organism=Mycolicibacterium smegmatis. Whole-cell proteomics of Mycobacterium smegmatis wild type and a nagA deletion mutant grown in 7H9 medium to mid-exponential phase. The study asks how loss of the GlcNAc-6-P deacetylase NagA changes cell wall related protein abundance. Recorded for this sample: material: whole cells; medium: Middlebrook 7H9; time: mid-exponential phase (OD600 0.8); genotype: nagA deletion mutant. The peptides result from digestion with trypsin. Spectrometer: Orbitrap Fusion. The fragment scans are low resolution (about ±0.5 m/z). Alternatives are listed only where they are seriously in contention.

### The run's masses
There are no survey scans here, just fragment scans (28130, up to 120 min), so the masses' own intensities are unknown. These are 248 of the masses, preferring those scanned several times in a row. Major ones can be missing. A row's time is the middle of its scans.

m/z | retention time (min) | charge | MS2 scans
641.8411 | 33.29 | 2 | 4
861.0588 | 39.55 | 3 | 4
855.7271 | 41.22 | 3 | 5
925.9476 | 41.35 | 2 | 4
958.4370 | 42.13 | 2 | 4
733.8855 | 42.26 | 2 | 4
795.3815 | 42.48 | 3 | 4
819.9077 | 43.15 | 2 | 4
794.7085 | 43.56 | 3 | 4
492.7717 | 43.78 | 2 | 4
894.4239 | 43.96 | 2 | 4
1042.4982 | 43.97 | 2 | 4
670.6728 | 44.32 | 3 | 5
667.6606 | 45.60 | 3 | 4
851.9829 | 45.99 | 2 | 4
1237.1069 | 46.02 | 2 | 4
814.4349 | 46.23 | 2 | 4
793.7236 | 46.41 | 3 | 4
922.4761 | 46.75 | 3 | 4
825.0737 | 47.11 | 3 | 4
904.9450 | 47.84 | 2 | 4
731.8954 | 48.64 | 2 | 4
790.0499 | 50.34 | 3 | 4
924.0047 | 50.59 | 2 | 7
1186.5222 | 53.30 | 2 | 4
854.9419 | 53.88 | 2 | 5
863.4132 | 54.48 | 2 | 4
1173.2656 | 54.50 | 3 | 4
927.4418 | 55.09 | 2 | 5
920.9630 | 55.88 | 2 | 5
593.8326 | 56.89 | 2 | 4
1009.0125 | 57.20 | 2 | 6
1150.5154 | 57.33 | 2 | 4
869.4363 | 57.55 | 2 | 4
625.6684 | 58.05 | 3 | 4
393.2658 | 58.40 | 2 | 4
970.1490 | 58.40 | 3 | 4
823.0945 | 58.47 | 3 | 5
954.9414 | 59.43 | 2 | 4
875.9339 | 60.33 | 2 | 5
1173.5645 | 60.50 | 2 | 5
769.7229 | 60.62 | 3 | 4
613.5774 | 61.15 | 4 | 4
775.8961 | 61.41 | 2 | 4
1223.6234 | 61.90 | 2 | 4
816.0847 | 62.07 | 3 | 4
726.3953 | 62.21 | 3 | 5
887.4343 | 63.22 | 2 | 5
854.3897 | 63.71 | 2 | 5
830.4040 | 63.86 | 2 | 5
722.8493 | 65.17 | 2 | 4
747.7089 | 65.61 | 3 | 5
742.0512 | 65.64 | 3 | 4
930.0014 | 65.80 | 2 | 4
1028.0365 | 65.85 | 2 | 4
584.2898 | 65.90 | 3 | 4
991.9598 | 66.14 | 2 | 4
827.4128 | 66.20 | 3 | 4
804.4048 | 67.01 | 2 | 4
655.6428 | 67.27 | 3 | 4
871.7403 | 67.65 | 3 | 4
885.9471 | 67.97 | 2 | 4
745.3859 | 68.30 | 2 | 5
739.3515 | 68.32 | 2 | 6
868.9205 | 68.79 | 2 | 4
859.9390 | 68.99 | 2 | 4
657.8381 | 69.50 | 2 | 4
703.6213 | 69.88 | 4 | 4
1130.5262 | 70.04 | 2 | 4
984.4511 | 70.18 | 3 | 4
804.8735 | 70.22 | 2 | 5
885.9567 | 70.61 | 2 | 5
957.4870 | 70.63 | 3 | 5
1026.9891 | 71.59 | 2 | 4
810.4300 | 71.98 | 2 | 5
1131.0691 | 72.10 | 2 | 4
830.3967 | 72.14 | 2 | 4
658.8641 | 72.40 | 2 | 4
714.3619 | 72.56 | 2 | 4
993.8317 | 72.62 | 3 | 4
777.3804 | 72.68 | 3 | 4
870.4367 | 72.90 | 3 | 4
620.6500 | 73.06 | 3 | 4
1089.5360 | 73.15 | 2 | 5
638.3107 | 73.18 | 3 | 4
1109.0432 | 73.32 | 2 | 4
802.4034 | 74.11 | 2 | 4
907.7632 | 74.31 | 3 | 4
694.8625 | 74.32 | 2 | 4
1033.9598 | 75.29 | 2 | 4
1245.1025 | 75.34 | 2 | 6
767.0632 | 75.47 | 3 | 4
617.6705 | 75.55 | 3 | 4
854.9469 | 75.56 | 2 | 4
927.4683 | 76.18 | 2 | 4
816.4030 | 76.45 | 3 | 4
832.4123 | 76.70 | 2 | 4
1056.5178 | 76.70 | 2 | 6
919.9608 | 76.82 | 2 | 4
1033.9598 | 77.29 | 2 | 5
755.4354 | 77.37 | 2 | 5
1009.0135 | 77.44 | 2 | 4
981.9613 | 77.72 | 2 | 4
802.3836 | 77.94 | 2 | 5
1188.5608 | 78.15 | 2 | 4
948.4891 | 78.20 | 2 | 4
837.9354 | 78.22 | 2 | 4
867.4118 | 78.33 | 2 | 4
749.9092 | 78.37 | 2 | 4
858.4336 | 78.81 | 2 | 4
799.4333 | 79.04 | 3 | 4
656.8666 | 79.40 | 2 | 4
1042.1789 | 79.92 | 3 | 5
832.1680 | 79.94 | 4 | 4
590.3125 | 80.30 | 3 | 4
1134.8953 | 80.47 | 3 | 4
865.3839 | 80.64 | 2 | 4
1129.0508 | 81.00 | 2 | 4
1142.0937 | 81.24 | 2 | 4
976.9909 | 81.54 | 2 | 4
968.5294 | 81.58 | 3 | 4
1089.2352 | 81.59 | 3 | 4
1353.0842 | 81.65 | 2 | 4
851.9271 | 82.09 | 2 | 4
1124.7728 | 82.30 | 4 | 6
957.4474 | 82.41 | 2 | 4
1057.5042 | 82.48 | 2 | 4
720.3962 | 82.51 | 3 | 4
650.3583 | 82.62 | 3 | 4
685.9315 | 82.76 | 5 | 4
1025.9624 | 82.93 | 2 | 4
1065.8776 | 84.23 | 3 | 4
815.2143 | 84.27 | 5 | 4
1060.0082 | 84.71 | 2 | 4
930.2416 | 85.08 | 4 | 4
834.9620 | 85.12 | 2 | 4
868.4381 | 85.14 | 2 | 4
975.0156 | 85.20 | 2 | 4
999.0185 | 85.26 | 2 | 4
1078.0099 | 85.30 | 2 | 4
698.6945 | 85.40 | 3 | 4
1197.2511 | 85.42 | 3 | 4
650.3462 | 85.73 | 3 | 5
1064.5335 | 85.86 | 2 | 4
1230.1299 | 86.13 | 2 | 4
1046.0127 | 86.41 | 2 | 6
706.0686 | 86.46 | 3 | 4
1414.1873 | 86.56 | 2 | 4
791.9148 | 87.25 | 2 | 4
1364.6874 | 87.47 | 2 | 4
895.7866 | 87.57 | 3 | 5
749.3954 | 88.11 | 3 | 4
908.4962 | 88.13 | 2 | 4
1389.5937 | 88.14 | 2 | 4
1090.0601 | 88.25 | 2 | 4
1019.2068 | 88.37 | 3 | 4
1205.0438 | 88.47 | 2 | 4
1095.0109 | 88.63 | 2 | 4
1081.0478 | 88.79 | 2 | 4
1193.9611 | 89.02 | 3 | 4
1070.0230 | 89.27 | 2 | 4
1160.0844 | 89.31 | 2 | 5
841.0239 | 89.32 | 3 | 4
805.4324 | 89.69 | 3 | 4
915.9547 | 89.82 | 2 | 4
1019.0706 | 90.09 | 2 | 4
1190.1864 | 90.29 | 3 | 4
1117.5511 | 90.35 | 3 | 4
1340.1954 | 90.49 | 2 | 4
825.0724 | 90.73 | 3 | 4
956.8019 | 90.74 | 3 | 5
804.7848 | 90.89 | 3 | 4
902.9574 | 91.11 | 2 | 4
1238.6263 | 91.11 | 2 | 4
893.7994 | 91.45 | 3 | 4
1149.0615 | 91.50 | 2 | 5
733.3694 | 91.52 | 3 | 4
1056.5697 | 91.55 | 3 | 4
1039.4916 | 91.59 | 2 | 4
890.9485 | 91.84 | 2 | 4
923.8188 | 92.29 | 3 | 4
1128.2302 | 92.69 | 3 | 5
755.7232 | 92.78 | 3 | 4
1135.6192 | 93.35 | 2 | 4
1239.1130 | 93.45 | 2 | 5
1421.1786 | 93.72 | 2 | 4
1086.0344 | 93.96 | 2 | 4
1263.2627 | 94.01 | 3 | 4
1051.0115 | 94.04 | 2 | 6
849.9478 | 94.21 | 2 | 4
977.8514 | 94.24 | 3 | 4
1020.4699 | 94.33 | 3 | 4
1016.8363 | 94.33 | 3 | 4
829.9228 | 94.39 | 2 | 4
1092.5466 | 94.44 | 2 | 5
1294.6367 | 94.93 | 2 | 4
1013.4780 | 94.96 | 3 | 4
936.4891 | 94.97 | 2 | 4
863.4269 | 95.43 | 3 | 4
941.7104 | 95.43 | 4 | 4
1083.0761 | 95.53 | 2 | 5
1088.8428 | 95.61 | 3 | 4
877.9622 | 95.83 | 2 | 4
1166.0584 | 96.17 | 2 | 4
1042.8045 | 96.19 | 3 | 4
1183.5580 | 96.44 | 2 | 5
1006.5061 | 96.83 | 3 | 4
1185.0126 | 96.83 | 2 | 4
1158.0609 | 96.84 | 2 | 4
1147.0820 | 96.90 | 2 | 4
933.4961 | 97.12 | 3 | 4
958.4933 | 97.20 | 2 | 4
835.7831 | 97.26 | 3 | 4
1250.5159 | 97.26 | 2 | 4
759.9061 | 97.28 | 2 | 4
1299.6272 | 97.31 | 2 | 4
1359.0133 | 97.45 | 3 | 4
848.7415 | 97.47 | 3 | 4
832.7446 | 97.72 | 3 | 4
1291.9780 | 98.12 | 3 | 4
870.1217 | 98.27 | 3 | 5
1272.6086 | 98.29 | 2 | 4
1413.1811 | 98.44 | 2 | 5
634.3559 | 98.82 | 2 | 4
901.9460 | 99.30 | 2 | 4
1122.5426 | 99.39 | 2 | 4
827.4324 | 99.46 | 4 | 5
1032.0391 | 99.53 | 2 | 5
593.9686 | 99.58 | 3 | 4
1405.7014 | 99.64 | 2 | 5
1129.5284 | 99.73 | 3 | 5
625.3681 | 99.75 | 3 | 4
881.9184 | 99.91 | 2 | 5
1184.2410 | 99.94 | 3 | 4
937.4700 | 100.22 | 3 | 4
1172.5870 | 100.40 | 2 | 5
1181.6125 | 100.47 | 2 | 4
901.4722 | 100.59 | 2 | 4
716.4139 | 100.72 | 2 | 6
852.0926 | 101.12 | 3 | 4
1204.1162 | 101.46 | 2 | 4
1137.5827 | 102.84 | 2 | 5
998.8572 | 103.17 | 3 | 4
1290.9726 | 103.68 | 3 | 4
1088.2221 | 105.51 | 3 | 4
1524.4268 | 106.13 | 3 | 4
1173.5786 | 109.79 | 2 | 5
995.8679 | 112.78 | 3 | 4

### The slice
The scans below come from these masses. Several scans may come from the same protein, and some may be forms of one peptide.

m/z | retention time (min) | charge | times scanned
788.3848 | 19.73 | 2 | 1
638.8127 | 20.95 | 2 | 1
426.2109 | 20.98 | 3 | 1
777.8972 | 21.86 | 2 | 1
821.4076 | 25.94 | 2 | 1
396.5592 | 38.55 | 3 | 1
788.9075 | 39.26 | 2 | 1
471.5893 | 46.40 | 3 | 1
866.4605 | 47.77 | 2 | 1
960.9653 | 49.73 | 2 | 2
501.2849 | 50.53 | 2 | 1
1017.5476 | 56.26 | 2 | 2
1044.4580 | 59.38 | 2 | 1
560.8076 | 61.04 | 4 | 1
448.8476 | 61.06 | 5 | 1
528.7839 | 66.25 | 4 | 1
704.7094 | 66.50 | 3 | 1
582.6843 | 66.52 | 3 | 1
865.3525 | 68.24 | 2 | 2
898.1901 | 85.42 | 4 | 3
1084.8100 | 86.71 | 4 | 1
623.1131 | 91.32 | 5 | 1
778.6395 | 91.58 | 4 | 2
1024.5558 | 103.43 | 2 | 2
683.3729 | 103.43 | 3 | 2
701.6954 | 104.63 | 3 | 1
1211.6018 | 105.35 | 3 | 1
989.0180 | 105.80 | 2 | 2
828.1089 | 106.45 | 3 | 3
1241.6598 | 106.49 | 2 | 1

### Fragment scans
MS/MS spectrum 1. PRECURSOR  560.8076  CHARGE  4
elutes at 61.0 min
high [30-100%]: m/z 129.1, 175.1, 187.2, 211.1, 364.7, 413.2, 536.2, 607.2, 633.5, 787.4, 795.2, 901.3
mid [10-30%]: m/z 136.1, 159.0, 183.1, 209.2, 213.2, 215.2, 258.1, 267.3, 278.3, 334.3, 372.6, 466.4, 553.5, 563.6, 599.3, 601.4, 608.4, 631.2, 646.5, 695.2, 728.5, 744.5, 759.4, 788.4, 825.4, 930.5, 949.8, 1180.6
Possible identities:
* KTLPLVAEHAHIWHAFVDR: 99%
Marked peaks: imm. W at 159.0; y1 at 175.1; b2-NH3 at 213.2; y6^2 at 372.6; y4 at 536.2; b5 at 553.5; b11^2 at 599.3; y15^3 at 601.4; y5 at 607.2; y5+i at 608.4; y16^3 at 633.5; y11^2 at 695.2; y6 at 744.5; y12^2 at 759.4; y13^2 at 795.2; y15^2 at 901.3; y7 at 930.5; y16^2 at 949.8; y9 at 1180.6

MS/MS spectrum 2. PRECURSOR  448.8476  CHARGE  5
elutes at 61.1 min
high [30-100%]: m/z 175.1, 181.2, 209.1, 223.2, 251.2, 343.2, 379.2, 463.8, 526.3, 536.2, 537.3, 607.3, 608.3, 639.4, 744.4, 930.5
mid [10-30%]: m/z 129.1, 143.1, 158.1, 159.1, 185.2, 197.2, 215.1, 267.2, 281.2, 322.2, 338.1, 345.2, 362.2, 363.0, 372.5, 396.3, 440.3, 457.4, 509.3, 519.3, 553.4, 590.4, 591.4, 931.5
The same neutral mass as scan 1, in a different charge state and at about the same time. Shared peaks include scan 1's b5, y1, y4, y5, y6 and y7.
Possible identities:
* KTLPLVAEHAHIWHAFVDR: 99%
Marked peaks: y1-NH3 at 158.1; imm. W at 159.1; y1 at 175.1; b3 at 343.2; b7^2 at 362.2; b4 at 440.3; y11^3 at 463.8; y4-NH3 at 519.3; y4 at 536.2; b5 at 553.4; y5 at 607.3; y6 at 744.4; y7 at 930.5; y7+i at 931.5

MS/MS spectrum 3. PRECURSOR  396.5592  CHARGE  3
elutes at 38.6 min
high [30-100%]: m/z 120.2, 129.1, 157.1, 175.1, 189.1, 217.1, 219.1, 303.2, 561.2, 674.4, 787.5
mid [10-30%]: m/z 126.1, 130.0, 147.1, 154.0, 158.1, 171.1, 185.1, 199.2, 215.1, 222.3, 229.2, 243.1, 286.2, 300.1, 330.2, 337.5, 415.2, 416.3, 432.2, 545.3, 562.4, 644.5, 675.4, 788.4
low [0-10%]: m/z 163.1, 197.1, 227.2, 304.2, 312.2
Possible identities:
* ALSELLEEKR: 99%
Marked peaks: a2 or y1-H2O at 157.1; y1 at 175.1; b2 at 185.1; y3^2 at 217.1; y2-NH3 at 286.2; y2 at 303.2; y5^2 at 337.5; y3-NH3 at 415.2; y3 at 432.2; y4 at 561.2; y4+i at 562.4; y5 at 674.4; y5+i at 675.4; y6 at 787.5; y6+i at 788.4

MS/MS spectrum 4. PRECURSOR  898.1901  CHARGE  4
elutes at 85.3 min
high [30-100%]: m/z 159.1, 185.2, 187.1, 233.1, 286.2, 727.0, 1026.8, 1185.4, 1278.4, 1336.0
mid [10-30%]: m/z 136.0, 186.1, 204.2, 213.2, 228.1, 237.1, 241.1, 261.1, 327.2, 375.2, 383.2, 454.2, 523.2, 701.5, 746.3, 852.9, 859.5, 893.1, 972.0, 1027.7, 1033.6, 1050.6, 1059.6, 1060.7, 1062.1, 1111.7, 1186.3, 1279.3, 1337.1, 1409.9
Possible identities:
* SVVINPYFDWGVDRPPSHDYADTVIYEAHVK: 90%
Marked peaks: imm. Y at 136.0; imm. W at 159.1; b2 at 187.1; y2-H2O at 228.1; b3 at 286.2; y3 at 383.2; y4 at 454.2; y6 at 746.3; y7 at 859.5; y26^3 at 1026.8; y9 at 1059.6; y9+i at 1060.7; y21^2 at 1185.4; y22^2 at 1278.4; y23^2 at 1336.0

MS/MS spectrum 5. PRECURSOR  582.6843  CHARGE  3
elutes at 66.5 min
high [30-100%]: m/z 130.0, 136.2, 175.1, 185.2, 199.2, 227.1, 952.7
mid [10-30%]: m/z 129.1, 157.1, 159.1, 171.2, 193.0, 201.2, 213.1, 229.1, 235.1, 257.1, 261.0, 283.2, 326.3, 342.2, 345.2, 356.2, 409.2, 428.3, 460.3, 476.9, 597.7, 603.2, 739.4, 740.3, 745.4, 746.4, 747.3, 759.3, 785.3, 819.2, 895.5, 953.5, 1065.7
Possible identities:
* ILVVGAGAIGGVTAAHLAR: 90%
Marked peaks: y1-H2O at 157.1; y1 at 175.1; a2 at 199.2; b2 at 227.1; y2-NH3 at 229.1; b3 at 326.3; y3-NH3 at 342.2; y11^3 at 356.2; y10^2 at 476.9; y13^2 at 597.7; y7 at 739.4; y9 at 895.5; y10 at 952.7; y10+i at 953.5; y11 at 1065.7

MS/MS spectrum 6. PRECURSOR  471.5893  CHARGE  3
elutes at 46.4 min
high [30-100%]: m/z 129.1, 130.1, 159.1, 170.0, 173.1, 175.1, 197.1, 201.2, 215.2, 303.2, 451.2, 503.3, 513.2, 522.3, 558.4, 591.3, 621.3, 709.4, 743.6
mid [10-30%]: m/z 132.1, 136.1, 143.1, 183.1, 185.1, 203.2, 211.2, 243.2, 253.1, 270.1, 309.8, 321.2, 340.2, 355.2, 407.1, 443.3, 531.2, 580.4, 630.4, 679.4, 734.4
Possible identities:
* VPTHDEIVALYR: 99%
Marked peaks: imm. Y at 136.1; y1 at 175.1; b2 at 197.1; a3 at 270.1; y2-NH3 at 321.2; b6^2 at 340.2; y3 at 451.2; y4 at 522.3; y9^2 at 558.4; y5 at 621.3; b6 at 679.4; y6 at 734.4

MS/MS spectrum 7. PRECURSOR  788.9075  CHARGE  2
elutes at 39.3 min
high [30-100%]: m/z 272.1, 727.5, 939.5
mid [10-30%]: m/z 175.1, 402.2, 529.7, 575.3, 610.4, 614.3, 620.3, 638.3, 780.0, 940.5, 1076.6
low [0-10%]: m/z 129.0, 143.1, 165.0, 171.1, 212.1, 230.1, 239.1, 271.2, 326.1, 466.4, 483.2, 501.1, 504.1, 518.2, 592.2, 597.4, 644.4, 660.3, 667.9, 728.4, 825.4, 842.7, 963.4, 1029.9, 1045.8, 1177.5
Possible identities:
* GLTQTHPDIPDNIR: 99%
Marked peaks: a2 at 143.1; b2 at 171.1; y1 at 175.1; y2-NH3 at 271.2; b3 at 272.1; y3 at 402.2; b5-H2O at 483.2; y9-H2O^2 at 529.7; a6 at 610.4; y5 at 614.3; b6-H2O at 620.3; b6 at 638.3; y11-H2O^2 at 644.4; y6 at 727.5; y6+i at 728.4; p-H2O^2 at 780.0; y7-NH3 at 825.4; y8 at 939.5; y8+i at 940.5; b9 at 963.4; y9 at 1076.6; y10 at 1177.5

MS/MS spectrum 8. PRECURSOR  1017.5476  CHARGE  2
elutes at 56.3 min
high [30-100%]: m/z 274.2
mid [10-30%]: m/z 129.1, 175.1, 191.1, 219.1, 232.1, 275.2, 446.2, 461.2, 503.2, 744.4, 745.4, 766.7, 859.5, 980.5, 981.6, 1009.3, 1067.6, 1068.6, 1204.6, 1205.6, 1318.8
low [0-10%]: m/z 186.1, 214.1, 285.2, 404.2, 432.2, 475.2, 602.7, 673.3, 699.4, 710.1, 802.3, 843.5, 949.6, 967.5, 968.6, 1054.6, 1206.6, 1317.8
Possible identities:
* AFVNALTLHSHVANIGDVR: 99%
Marked peaks: y1 at 175.1; a2 at 191.1; b2 at 219.1; y2 at 274.2; a4 at 404.2; b4 at 432.2; y4 at 446.2; a5 at 475.2; b5 at 503.2; y11^2 at 602.7; y6 at 673.3; b7-H2O at 699.4; y13^2 at 710.1; y7 at 744.4; y7+i at 745.4; y14^2 at 766.7; y15^2 at 802.3; y8 at 843.5; b9-H2O at 949.6; b9 at 967.5; y9 at 980.5; y9+i at 981.6; b10 at 1054.6; y10 at 1067.6; y10+i at 1068.6; y11 at 1204.6; y11+i at 1205.6; y12 at 1317.8

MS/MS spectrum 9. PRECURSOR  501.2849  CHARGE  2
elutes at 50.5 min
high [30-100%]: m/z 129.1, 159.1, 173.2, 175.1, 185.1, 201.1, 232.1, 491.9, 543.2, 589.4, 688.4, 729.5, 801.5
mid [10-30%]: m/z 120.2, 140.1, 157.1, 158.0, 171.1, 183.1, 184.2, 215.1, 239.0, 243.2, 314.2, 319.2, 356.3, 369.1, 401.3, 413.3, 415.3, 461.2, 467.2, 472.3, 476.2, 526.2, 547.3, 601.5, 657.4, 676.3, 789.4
Possible identities:
* LSDVGELLR: 98%
Marked peaks: y1-H2O at 157.1; a2 at 173.2; y1 at 175.1; b2-H2O at 183.1; b2 at 201.1; y3 at 401.3; b4 at 415.3; b5 at 472.3; p-H2O^2 at 491.9; b6 at 601.5; y7 at 801.5

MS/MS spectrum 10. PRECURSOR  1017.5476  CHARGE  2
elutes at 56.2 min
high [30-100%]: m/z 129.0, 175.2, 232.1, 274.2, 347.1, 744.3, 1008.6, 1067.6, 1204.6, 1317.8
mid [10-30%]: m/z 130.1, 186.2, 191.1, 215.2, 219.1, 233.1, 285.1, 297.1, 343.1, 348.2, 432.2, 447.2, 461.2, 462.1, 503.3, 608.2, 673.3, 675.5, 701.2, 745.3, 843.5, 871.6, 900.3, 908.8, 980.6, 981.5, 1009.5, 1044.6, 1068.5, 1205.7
The same precursor as scan 8 and at about the same time. Shared peaks include scan 8's y2, y6, y7, y8, y9, y10, y11 and y12.
Possible identities:
* AFVNALTLHSHVANIGDVR: 99%
Marked peaks: y1 at 175.2; a2 at 191.1; b2 at 219.1; y2 at 274.2; b4 at 432.2; b5 at 503.3; y6 at 673.3; y7 at 744.3; y7+i at 745.3; y8 at 843.5; y17^2 at 908.8; y9 at 980.6; y9+i at 981.5; p-H2O^2 at 1008.6; y10 at 1067.6; y10+i at 1068.5; y11 at 1204.6; y11+i at 1205.7; y12 at 1317.8

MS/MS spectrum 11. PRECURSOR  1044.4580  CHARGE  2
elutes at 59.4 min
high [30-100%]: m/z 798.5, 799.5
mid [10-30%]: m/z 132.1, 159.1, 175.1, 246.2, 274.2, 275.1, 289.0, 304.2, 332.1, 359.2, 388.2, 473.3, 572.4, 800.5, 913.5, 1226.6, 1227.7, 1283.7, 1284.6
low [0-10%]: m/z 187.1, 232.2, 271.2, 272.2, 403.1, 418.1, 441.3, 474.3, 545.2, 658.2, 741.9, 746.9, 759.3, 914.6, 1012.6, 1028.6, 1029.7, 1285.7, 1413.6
Possible identities:
* SWNC(cam)GAEGPTDDPEVNALR: 99%
Marked peaks: imm. W at 159.1; y1 at 175.1; a2 at 246.2; y2-NH3 at 271.2; b2 at 274.2; y3 at 359.2; b3 at 388.2; y4 at 473.3; y4+i at 474.3; y5 at 572.4; b6-H2O at 658.2; y7 at 798.5; y7+i at 799.5; y8 at 913.5; y8+i at 914.6; y9 at 1028.6; y9+i at 1029.7; y11 at 1226.6; y12 at 1283.7

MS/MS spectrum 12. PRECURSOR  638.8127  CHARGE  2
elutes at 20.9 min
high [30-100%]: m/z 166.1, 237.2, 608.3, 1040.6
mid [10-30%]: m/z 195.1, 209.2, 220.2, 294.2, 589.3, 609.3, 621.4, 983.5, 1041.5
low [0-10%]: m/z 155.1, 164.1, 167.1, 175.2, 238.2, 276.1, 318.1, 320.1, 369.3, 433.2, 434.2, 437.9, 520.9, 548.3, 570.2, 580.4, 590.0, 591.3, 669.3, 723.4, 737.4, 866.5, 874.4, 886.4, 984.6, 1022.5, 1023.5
Possible identities:
* VHGPYDPAAGHR: 99%
Marked peaks: y1 at 175.2; a2 at 209.2; b2-NH3 at 220.2; b2 at 237.2; b3-H2O at 276.1; b3 at 294.2; y3 at 369.3; y10^2 at 520.9; y11^2 at 589.3; y6 at 608.3; y6+i at 609.3; b6 at 669.3; y7 at 723.4; y8 at 886.4; y9 at 983.5; y9+i at 984.6; y10-H2O at 1022.5; y10-NH3 at 1023.5; y10 at 1040.6; y10+i at 1041.5

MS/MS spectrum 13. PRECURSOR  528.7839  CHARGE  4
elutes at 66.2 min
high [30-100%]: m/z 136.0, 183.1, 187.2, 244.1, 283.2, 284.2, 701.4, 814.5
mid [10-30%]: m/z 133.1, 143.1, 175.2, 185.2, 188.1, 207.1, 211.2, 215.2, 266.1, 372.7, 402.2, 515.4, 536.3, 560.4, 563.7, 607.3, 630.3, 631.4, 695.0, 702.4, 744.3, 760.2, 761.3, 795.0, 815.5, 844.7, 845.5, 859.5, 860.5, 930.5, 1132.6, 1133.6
Against scan 1, the neutral mass is about 128.09 Da lighter. Recurring here: scan 1's y1, y4, y5, y6, y6^2, y7, y11^2 and y13^2.
Possible identities:
* TLPLVAEHAHIWHAFVDR: 99%
Marked peaks: y1 at 175.2; a2 at 187.2; b2 at 215.2; y6^2 at 372.7; y4 at 536.3; y14^3 at 563.7; y5 at 607.3; y11^2 at 695.0; y6 at 744.3; y13^2 at 795.0; y14^2 at 844.7; y7 at 930.5

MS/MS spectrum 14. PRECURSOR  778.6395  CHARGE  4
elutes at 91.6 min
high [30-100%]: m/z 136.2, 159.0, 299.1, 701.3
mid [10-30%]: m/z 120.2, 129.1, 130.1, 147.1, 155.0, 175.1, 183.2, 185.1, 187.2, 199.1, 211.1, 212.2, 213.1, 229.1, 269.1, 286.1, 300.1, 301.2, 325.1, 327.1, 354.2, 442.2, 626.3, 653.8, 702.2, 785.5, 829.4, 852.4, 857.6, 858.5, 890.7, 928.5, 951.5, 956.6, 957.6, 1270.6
Possible identities:
* YYEGFSNATLWPLYHDLIVKPEYHR: 90%
Marked peaks: imm. F at 120.2; imm. Y at 136.2; imm. W at 159.0; y1 at 175.1; a2 at 299.1; b2 at 327.1; y5 at 701.3; y5+i at 702.2; y12^2 at 785.5; y6 at 829.4; y14^2 at 890.7; y7 at 928.5

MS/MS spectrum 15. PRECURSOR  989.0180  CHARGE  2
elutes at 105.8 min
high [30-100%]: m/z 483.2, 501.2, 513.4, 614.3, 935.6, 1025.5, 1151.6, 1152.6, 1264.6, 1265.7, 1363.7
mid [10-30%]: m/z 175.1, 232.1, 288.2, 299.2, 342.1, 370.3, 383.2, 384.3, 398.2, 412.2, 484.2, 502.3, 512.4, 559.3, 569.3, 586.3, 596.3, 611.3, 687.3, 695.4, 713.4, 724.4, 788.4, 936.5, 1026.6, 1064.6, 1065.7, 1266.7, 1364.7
Possible identities:
* SDLGGALVLSEFTGAAAELR: 99%
Marked peaks: a2 or y1 at 175.1; y2 at 288.2; b5-H2O at 412.2; b6-H2O at 483.2; b6-H2O+i at 484.2; b6 at 501.2; b6+i at 502.3; y5 at 559.3; a7 at 586.3; b7-H2O at 596.3; b7 at 614.3; y7 at 687.3; b8-H2O at 695.4; b8 at 713.4; y8 at 788.4; y9 at 935.6; y9+i at 936.5; y10 at 1064.6; y10+i at 1065.7; y11 at 1151.6; y11+i at 1152.6; y12 at 1264.6; y12+i at 1265.7; y13 at 1363.7; y13+i at 1364.7

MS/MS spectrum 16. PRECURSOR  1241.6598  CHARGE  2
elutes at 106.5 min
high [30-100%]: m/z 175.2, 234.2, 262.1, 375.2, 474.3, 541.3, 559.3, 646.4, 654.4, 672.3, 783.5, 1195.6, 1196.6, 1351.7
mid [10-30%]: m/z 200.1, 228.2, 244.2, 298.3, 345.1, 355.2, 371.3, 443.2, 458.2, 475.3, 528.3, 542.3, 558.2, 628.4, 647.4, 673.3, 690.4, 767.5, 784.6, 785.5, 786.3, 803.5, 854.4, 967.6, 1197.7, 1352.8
Possible identities:
* NFITTLLLSQGVPMLAHGDELGR: 99%
Marked peaks: y1 at 175.2; a2 at 234.2; b2-H2O at 244.2; b2 at 262.1; y3 at 345.1; b3 at 375.2; b4-H2O at 458.2; y4 at 474.3; y4+i at 475.3; b5-H2O at 559.3; y6-H2O at 628.4; y6 at 646.4; y6+i at 647.4; b6-H2O at 672.3; b6 at 690.4; y7 at 783.5; y7+i at 784.6; b7-H2O at 785.5; b7 at 803.5; y8 at 854.4; y9 at 967.6; y11 at 1195.6; y11+i at 1196.6; y13 at 1351.7; y13+i at 1352.8

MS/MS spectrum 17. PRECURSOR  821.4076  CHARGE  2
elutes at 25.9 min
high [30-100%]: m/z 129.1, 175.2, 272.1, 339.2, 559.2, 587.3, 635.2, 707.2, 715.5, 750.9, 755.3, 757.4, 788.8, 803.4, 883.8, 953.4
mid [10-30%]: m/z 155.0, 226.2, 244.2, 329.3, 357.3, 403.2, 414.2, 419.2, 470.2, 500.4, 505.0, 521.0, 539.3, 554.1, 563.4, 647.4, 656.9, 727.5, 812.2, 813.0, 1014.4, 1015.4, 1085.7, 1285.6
Possible identities:
* DKIEAAVNQNPEEGK: 90%
Marked peaks: y1-H2O at 129.1; b2-H2O at 226.2; b2 at 244.2; a3 at 329.3; b3-H2O at 339.2; b3 at 357.3; b5-H2O at 539.3; y5 at 559.2; b7 at 727.5; y9 at 1014.4; y10 at 1085.7; y12 at 1285.6

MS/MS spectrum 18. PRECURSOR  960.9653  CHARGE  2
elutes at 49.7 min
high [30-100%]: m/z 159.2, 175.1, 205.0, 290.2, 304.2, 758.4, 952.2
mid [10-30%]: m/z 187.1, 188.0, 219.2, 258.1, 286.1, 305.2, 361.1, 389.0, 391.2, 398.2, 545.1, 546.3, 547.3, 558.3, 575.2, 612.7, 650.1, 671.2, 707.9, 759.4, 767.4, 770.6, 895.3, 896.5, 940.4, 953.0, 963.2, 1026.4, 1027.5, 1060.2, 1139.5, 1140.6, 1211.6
Possible identities:
* SMAVYLNGQGIPDRDER: 90%
Marked peaks: y1 at 175.1; b2 at 219.2; y2-H2O at 286.1; b3 at 290.2; y2 at 304.2; a4 at 361.1; b4 at 389.0; y4-NH3 at 558.3; y4 at 575.2; y8-NH3 at 940.4; p-H2O^2 at 952.2

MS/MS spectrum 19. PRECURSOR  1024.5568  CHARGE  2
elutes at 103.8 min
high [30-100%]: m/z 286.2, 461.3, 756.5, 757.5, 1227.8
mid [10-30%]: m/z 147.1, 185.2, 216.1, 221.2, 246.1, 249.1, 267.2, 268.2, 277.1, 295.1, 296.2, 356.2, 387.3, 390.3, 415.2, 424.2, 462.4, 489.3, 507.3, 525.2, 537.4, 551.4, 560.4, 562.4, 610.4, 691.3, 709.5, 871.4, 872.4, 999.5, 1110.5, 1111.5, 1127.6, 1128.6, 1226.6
Possible identities:
* LATFFELVQQDPVVSQVK: 99%
Marked peaks: y1 at 147.1; b2 at 185.2; y2 at 246.1; b3-H2O at 268.2; b3 at 286.2; y3-H2O at 356.2; b4-H2O at 415.2; y4 at 461.3; y4+i at 462.4; y5 at 560.4; b5-H2O at 562.4; b6-H2O at 691.3; b6 at 709.5; y7 at 756.5; y7+i at 757.5; y8 at 871.4; y9 at 999.5; y10-NH3 at 1110.5; y10-NH3+i at 1111.5; y10 at 1127.6; y10+i at 1128.6; y11 at 1226.6

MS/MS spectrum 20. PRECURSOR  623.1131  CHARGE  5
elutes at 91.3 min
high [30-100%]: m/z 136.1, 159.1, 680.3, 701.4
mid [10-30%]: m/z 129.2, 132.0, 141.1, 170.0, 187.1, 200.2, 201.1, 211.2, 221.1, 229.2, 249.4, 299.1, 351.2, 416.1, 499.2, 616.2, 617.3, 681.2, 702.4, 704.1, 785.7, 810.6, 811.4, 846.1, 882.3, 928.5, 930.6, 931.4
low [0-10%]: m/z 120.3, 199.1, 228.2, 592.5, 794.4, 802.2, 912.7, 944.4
Same neutral mass as scan 14, in a different charge state and at about the same time. The peaks in common include that scan's y5, y7 and y12^2.
Possible identities:
* YYEGFSNATLWPLYHDLIVKPEYHR: 60%
* none of these: 40%
Marked peaks: imm. F at 120.3; imm. Y at 136.1; imm. W at 159.1; a2 at 299.1; y5^2 at 351.2; y5 at 701.4; y11^2 at 704.1; y12^2 at 785.7; y6-H2O at 811.4; y7 at 928.5

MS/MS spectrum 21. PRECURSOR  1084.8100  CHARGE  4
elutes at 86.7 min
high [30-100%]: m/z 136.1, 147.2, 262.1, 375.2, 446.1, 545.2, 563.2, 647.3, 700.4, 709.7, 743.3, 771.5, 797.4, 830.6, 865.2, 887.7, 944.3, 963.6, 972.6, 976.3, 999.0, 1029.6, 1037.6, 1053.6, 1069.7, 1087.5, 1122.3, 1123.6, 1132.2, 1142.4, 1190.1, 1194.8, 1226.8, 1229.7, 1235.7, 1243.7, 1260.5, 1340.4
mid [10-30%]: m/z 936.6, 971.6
Possible identities:
* GTYAAVAHPAIVEHLQNLGINAIELM(ox)PVHHFANDSTLIDK: 90%
Marked peaks: imm. Y at 136.1; y1 at 147.2; y2 at 262.1; y3 at 375.2; b6 at 563.2; b8 at 771.5; y14^2 at 797.4; y25^3 at 936.6; b19^2 at 971.6; y9 at 976.3; y10 at 1123.6; y11 at 1260.5

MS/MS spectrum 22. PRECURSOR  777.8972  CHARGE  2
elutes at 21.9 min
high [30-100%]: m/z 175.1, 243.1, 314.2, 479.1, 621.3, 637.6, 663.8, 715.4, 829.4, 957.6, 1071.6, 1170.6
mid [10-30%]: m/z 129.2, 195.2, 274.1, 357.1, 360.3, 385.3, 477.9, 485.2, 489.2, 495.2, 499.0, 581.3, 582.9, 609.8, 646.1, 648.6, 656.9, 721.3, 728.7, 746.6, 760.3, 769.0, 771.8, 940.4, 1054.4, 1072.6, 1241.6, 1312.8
Possible identities:
* IEAAVNQNPEEGKR: 99%
Marked peaks: y1 at 175.1; b2 at 243.1; b3 at 314.2; a4 at 357.1; y3 at 360.3; b4 at 385.3; y8^2 at 479.1; y4 at 489.2; b6-NH3 at 581.3; y11^2 at 621.3; y12^2 at 656.9; y6 at 715.4; y13^2 at 721.3; p-H2O^2 at 769.0; y7 at 829.4; y8-NH3 at 940.4; y8 at 957.6; y9-NH3 at 1054.4; y9 at 1071.6; y9+i at 1072.6; y10 at 1170.6; y11 at 1241.6; y12 at 1312.8

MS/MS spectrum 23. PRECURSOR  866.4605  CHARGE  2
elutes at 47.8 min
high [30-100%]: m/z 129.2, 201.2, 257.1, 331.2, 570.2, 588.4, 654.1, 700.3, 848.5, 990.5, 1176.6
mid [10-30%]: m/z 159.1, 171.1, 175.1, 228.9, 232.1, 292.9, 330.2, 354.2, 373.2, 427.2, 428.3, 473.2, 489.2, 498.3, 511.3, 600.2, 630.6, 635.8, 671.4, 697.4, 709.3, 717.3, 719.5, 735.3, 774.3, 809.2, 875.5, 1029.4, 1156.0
Possible identities:
* GAQLGGPDIVVHDVQAR: 90%
Marked peaks: b2 at 129.2; y1 at 175.1; a3 or y2-NH3 at 228.9; b3 at 257.1; b5 at 427.2; y4 at 473.2; y5-H2O at 570.2; y5 at 588.4; b13^2 at 630.6; b9 at 809.2; b11-NH3 at 990.5

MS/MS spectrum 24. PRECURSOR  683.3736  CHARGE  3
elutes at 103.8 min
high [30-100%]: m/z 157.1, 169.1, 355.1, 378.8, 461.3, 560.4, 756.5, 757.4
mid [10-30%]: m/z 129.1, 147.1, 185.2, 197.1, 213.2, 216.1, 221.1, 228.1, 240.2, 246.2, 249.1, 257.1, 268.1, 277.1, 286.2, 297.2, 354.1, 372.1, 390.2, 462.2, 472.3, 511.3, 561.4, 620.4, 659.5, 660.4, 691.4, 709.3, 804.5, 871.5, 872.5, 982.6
The same neutral mass as scan 19, in a different charge state and at about the same time. The peaks in common include scan 19's b3, b6, y1, y2, y4, y5, y7 and y8.
Possible identities:
* LATFFELVQQDPVVSQVK: 99%
Marked peaks: y1-H2O at 129.1; y1 at 147.1; a2 at 157.1; b2 at 185.2; y2-H2O at 228.1; y2 at 246.2; b3-H2O at 268.1; b3 at 286.2; y7^2 at 378.8; y4 at 461.3; y4+i at 462.2; y5 at 560.4; y5+i at 561.4; y6 at 659.5; b6-H2O at 691.4; b6 at 709.3; y7 at 756.5; y7+i at 757.4; b7-H2O at 804.5; y8 at 871.5; y9-NH3 at 982.6

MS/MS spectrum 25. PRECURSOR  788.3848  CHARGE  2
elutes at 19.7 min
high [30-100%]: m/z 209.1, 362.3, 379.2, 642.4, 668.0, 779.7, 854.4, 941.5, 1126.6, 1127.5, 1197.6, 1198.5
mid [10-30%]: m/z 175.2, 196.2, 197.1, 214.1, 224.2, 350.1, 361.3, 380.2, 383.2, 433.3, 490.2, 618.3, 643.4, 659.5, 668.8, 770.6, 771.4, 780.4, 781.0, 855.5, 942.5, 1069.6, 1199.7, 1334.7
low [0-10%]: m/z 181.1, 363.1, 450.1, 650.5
Possible identities:
* QIHAGQSPDSATHAR: 99%
Marked peaks: y1 at 175.2; a2 at 214.1; b2-H2O at 224.2; b3-H2O at 361.3; b3 at 379.2; b3+i at 380.2; y3 at 383.2; b4-NH3 at 433.3; b4 at 450.1; b5-NH3 at 490.2; b6-NH3 at 618.3; y6 at 642.4; y6+i at 643.4; y13^2 at 668.0; p-H2O^2 at 779.7; y8 at 854.4; y8+i at 855.5; y9 at 941.5; y9+i at 942.5; y10 at 1069.6; y11 at 1126.6; y11+i at 1127.5; y12 at 1197.6; y12+i at 1198.5; y13 at 1334.7

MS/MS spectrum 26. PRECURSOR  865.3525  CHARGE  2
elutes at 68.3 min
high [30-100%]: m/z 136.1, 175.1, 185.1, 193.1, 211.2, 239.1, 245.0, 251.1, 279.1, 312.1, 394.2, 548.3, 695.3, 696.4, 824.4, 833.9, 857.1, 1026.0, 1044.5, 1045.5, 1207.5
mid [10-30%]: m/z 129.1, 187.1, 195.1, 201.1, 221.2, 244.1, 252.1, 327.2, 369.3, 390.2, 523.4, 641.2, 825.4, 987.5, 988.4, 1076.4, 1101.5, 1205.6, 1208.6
Possible identities:
* DYDEYGYEFGTAGSR: 99%
Marked peaks: imm. Y at 136.1; y1 at 175.1; y2-H2O at 244.1; a2 at 251.1; b2 at 279.1; y4 at 390.2; b3 at 394.2; y6 at 548.3; y7 at 695.3; y7+i at 696.4; y8 at 824.4; y8+i at 825.4; y9 at 987.5; y10 at 1044.5; y10+i at 1045.5; y11 at 1207.5; y11+i at 1208.6

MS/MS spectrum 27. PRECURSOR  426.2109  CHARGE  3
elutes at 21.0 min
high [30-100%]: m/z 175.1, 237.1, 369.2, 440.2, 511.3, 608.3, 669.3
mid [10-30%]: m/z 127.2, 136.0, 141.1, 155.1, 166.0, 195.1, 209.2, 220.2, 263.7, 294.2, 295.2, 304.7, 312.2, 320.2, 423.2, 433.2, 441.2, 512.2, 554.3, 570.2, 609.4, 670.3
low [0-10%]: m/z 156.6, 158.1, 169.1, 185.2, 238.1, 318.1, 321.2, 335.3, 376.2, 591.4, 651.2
Same neutral mass as scan 12, at another charge and at about the same time. Shared peaks include scan 12's b2, b3, b6, y1, y3 and y6.
Possible identities:
* VHGPYDPAAGHR: 99%
Marked peaks: imm. Y at 136.0; y2^2 at 156.6; y1-NH3 at 158.1; y1 at 175.1; y3^2 at 185.2; a2 at 209.2; b2 at 237.1; b3 at 294.2; y6^2 at 304.7; y2 at 312.2; b6^2 at 335.3; y3 at 369.2; y4-NH3 at 423.2; y4 at 440.2; y4+i at 441.2; y5 at 511.3; y5+i at 512.2; b5 at 554.3; y6-NH3 at 591.4; y6 at 608.3; y6+i at 609.4; b6-H2O at 651.2; b6 at 669.3; b6+i at 670.3

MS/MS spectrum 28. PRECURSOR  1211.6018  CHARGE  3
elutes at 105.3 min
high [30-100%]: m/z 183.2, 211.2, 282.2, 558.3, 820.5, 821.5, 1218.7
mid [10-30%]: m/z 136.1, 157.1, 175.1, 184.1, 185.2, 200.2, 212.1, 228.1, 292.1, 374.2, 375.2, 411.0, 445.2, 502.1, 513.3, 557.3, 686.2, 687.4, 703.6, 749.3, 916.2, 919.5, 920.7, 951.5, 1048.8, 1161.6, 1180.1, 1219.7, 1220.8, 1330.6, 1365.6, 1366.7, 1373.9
Possible identities:
* ALPIYQTTSYTFDDTSHAAALFGLEVPGNIYTR: 90%
Marked peaks: imm. Y at 136.1; y1-H2O or a2 at 157.1; y1 at 175.1; b3 at 282.2; y7^2 at 411.0; b5 at 558.3; y7 at 820.5; y7+i at 821.5; y25^3 at 916.2; y8 at 919.5; y8+i at 920.7; y9 at 1048.8; y10 at 1161.6; y11 at 1218.7; y11+i at 1219.7; y12 at 1365.6; y12+i at 1366.7

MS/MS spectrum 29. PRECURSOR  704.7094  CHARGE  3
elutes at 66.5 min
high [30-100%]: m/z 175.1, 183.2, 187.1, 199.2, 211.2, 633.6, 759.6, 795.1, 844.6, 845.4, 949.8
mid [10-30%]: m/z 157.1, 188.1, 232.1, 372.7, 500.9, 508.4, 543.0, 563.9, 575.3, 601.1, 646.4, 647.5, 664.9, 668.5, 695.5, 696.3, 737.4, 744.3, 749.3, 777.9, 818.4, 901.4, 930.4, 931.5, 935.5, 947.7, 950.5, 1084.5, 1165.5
The same neutral mass as scan 13, in a different charge state and at about the same time. Shared peaks include that scan's y1, y6, y6^2, y7, y13^2 and y14^2.
Possible identities:
* TLPLVAEHAHIWHAFVDR: 90%
Marked peaks: y1-H2O at 157.1; y1 at 175.1; a2 at 187.1; y6^2 at 372.7; b15^3 at 575.3; y15^3 at 601.1; y16^3 at 633.6; a7 at 696.3; y6 at 744.3; y12^2 at 759.6; y13^2 at 795.1; y14^2 at 844.6; y15^2 at 901.4; y7 at 930.4; y16^2 at 949.8

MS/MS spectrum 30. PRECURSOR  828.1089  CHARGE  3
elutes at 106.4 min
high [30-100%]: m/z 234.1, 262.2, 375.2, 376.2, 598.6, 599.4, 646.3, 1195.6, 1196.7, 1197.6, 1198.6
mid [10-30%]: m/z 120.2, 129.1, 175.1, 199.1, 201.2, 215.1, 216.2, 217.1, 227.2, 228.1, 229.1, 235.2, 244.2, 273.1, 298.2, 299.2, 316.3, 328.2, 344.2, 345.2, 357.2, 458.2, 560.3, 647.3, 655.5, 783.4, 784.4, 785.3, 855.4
Same neutral mass as scan 16, in a different charge state and at about the same time. The peaks in common include scan 16's b2, b3, y1, y3, y6, y7 and y11.
Possible identities:
* NFITTLLLSQGVPMLAHGDELGR: 90%
Marked peaks: imm. F at 120.2; y1 at 175.1; y2-NH3 at 215.1; a2 at 234.1; b2-H2O at 244.2; b2 at 262.2; y3-NH3 at 328.2; y3 at 345.2; b3-H2O at 357.2; b3 at 375.2; b4-H2O at 458.2; b5-NH3 at 560.3; y11^2 or y17^3 at 598.6; y6 at 646.3; y6+i at 647.3; y7 at 783.4; y11 at 1195.6

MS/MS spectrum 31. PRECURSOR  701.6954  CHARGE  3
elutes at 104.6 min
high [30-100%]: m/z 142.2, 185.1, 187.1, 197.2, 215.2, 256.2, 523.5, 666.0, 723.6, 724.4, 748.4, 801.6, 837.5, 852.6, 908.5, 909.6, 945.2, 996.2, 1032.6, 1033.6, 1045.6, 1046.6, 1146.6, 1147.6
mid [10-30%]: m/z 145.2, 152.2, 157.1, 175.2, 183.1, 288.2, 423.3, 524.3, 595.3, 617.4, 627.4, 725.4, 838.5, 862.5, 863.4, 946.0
Possible identities:
* LTADTGVDALTHAIEAYVSR: 99%
Marked peaks: y1-H2O at 157.1; y1 at 175.2; a2 at 187.1; b2-H2O at 197.2; b2 at 215.2; y9^2 at 523.5; y4 at 524.3; y5 at 595.3; y12^2 at 666.0; y13^2 at 723.6; y6 at 724.4; y6+i at 725.4; y15^2 at 801.6; y7 at 837.5; y7+i at 838.5; y8 at 908.5; y17^2 at 909.6; y18^2 at 945.2; y9 at 1045.6; y9+i at 1046.6; y10 at 1146.6; y10+i at 1147.6

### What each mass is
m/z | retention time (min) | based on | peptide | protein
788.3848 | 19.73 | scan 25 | QIHAGQSPDSATHAR | O-acetylhomoserine sulfhydrylase (A0QSZ1)
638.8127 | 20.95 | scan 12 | VHGPYDPAAGHR | glgX
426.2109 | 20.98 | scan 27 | VHGPYDPAAGHR | glgX
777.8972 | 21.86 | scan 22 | IEAAVNQNPEEGKR | otsA
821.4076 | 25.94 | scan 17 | DKIEAAVNQNPEEGK | otsA
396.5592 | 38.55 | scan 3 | ALSELLEEKR | otsA
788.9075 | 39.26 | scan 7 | GLTQTHPDIPDNIR | glgX
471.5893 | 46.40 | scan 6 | VPTHDEIVALYR | Alcohol dehydrogenase, class IV (A0QS90)
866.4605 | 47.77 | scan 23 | GAQLGGPDIVVHDVQAR | recB
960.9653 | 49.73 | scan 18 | SMAVYLNGQGIPDRDER | glgX
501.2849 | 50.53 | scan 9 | LSDVGELLR | recB
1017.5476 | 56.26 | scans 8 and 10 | AFVNALTLHSHVANIGDVR | O-acetylhomoserine sulfhydrylase (A0QSZ1)
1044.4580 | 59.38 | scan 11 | SWNC(cam)GAEGPTDDPEVNALR | glgX
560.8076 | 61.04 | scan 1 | KTLPLVAEHAHIWHAFVDR | Coenzyme F420-dependent N5 N10-methylene tetrahydromethanopterin reductase-like protein (I7FVZ5)
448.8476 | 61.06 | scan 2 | KTLPLVAEHAHIWHAFVDR | Coenzyme F420-dependent N5 N10-methylene tetrahydromethanopterin reductase-like protein (I7FVZ5)
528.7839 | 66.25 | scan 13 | TLPLVAEHAHIWHAFVDR | Coenzyme F420-dependent N5 N10-methylene tetrahydromethanopterin reductase-like protein (I7FVZ5)
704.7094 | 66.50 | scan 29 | TLPLVAEHAHIWHAFVDR | Coenzyme F420-dependent N5 N10-methylene tetrahydromethanopterin reductase-like protein (I7FVZ5)
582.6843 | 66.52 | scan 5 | ILVVGAGAIGGVTAAHLAR | panE
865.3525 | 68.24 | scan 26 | DYDEYGYEFGTAGSR | Coenzyme F420-dependent N5 N10-methylene tetrahydromethanopterin reductase-like protein (I7FVZ5)
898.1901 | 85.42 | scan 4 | SVVINPYFDWGVDRPPSHDYADTVIYEAHVK | glgX
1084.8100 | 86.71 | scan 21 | GTYAAVAHPAIVEHLQNLGINAIELM(ox)PVHHFANDSTLIDK | glgX
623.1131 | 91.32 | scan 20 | YYEGFSNATLWPLYHDLIVKPEYHR (uncertain) | otsA, if the peptide is right
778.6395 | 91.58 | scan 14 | YYEGFSNATLWPLYHDLIVKPEYHR | otsA
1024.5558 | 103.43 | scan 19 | LATFFELVQQDPVVSQVK | glgX
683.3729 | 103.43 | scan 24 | LATFFELVQQDPVVSQVK | glgX
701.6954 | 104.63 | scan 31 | LTADTGVDALTHAIEAYVSR | Alcohol dehydrogenase, class IV (A0QS90)
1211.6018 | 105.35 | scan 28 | ALPIYQTTSYTFDDTSHAAALFGLEVPGNIYTR | O-acetylhomoserine sulfhydrylase (A0QSZ1)
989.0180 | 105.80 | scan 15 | SDLGGALVLSEFTGAAAELR | otsA
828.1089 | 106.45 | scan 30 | NFITTLLLSQGVPMLAHGDELGR | glgX
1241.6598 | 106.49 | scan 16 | NFITTLLLSQGVPMLAHGDELGR | glgX

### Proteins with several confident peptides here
- Scans 1, 2, 13, 26 and 29: 3 peptides of Coenzyme F420-dependent N5 N10-methylene tetrahydromethanopterin reductase-like protein (MSMEI_6722, I7FVZ5). These scans cover residues 115-129 and 166-184 of its 265 residues.
- Scans 3, 14, 15, 17 and 22: 5 peptides of Trehalose-6-phosphate synthase (otsA, A0R4M9). These scans cover residues 93-117, 303-312, 403-422 and 437-452 of its 503 residues. Scan 20 may belong here too.
- Scans 4, 7, 11, 12, 16, 18, 19, 21, 24, 27 and 30: 8 peptides of Glycogen debranching enzyme GlgX (glgX, I7GFV2). These scans cover residues 77-88, 136-220, 362-379, 486-504, 510-532 and 620-636 of its 705 residues.
- Scans 6 and 31: 2 peptides of Alcohol dehydrogenase, class IV (MSMEG_1392, A0QS90). These scans cover residues 186-205 and 371-382 of its 385 residues.
- Scans 8, 10, 25 and 28: 3 peptides of O-acetylhomoserine sulfhydrylase (MSMEG_1652, A0QSZ1). These scans cover residues 16-63 and 360-378 of its 443 residues.
- Scans 9 and 23: 2 peptides of RecBCD enzyme subunit RecB (recB, A0QS29). These scans cover residues 336-352 and 919-927 of its 1083 residues.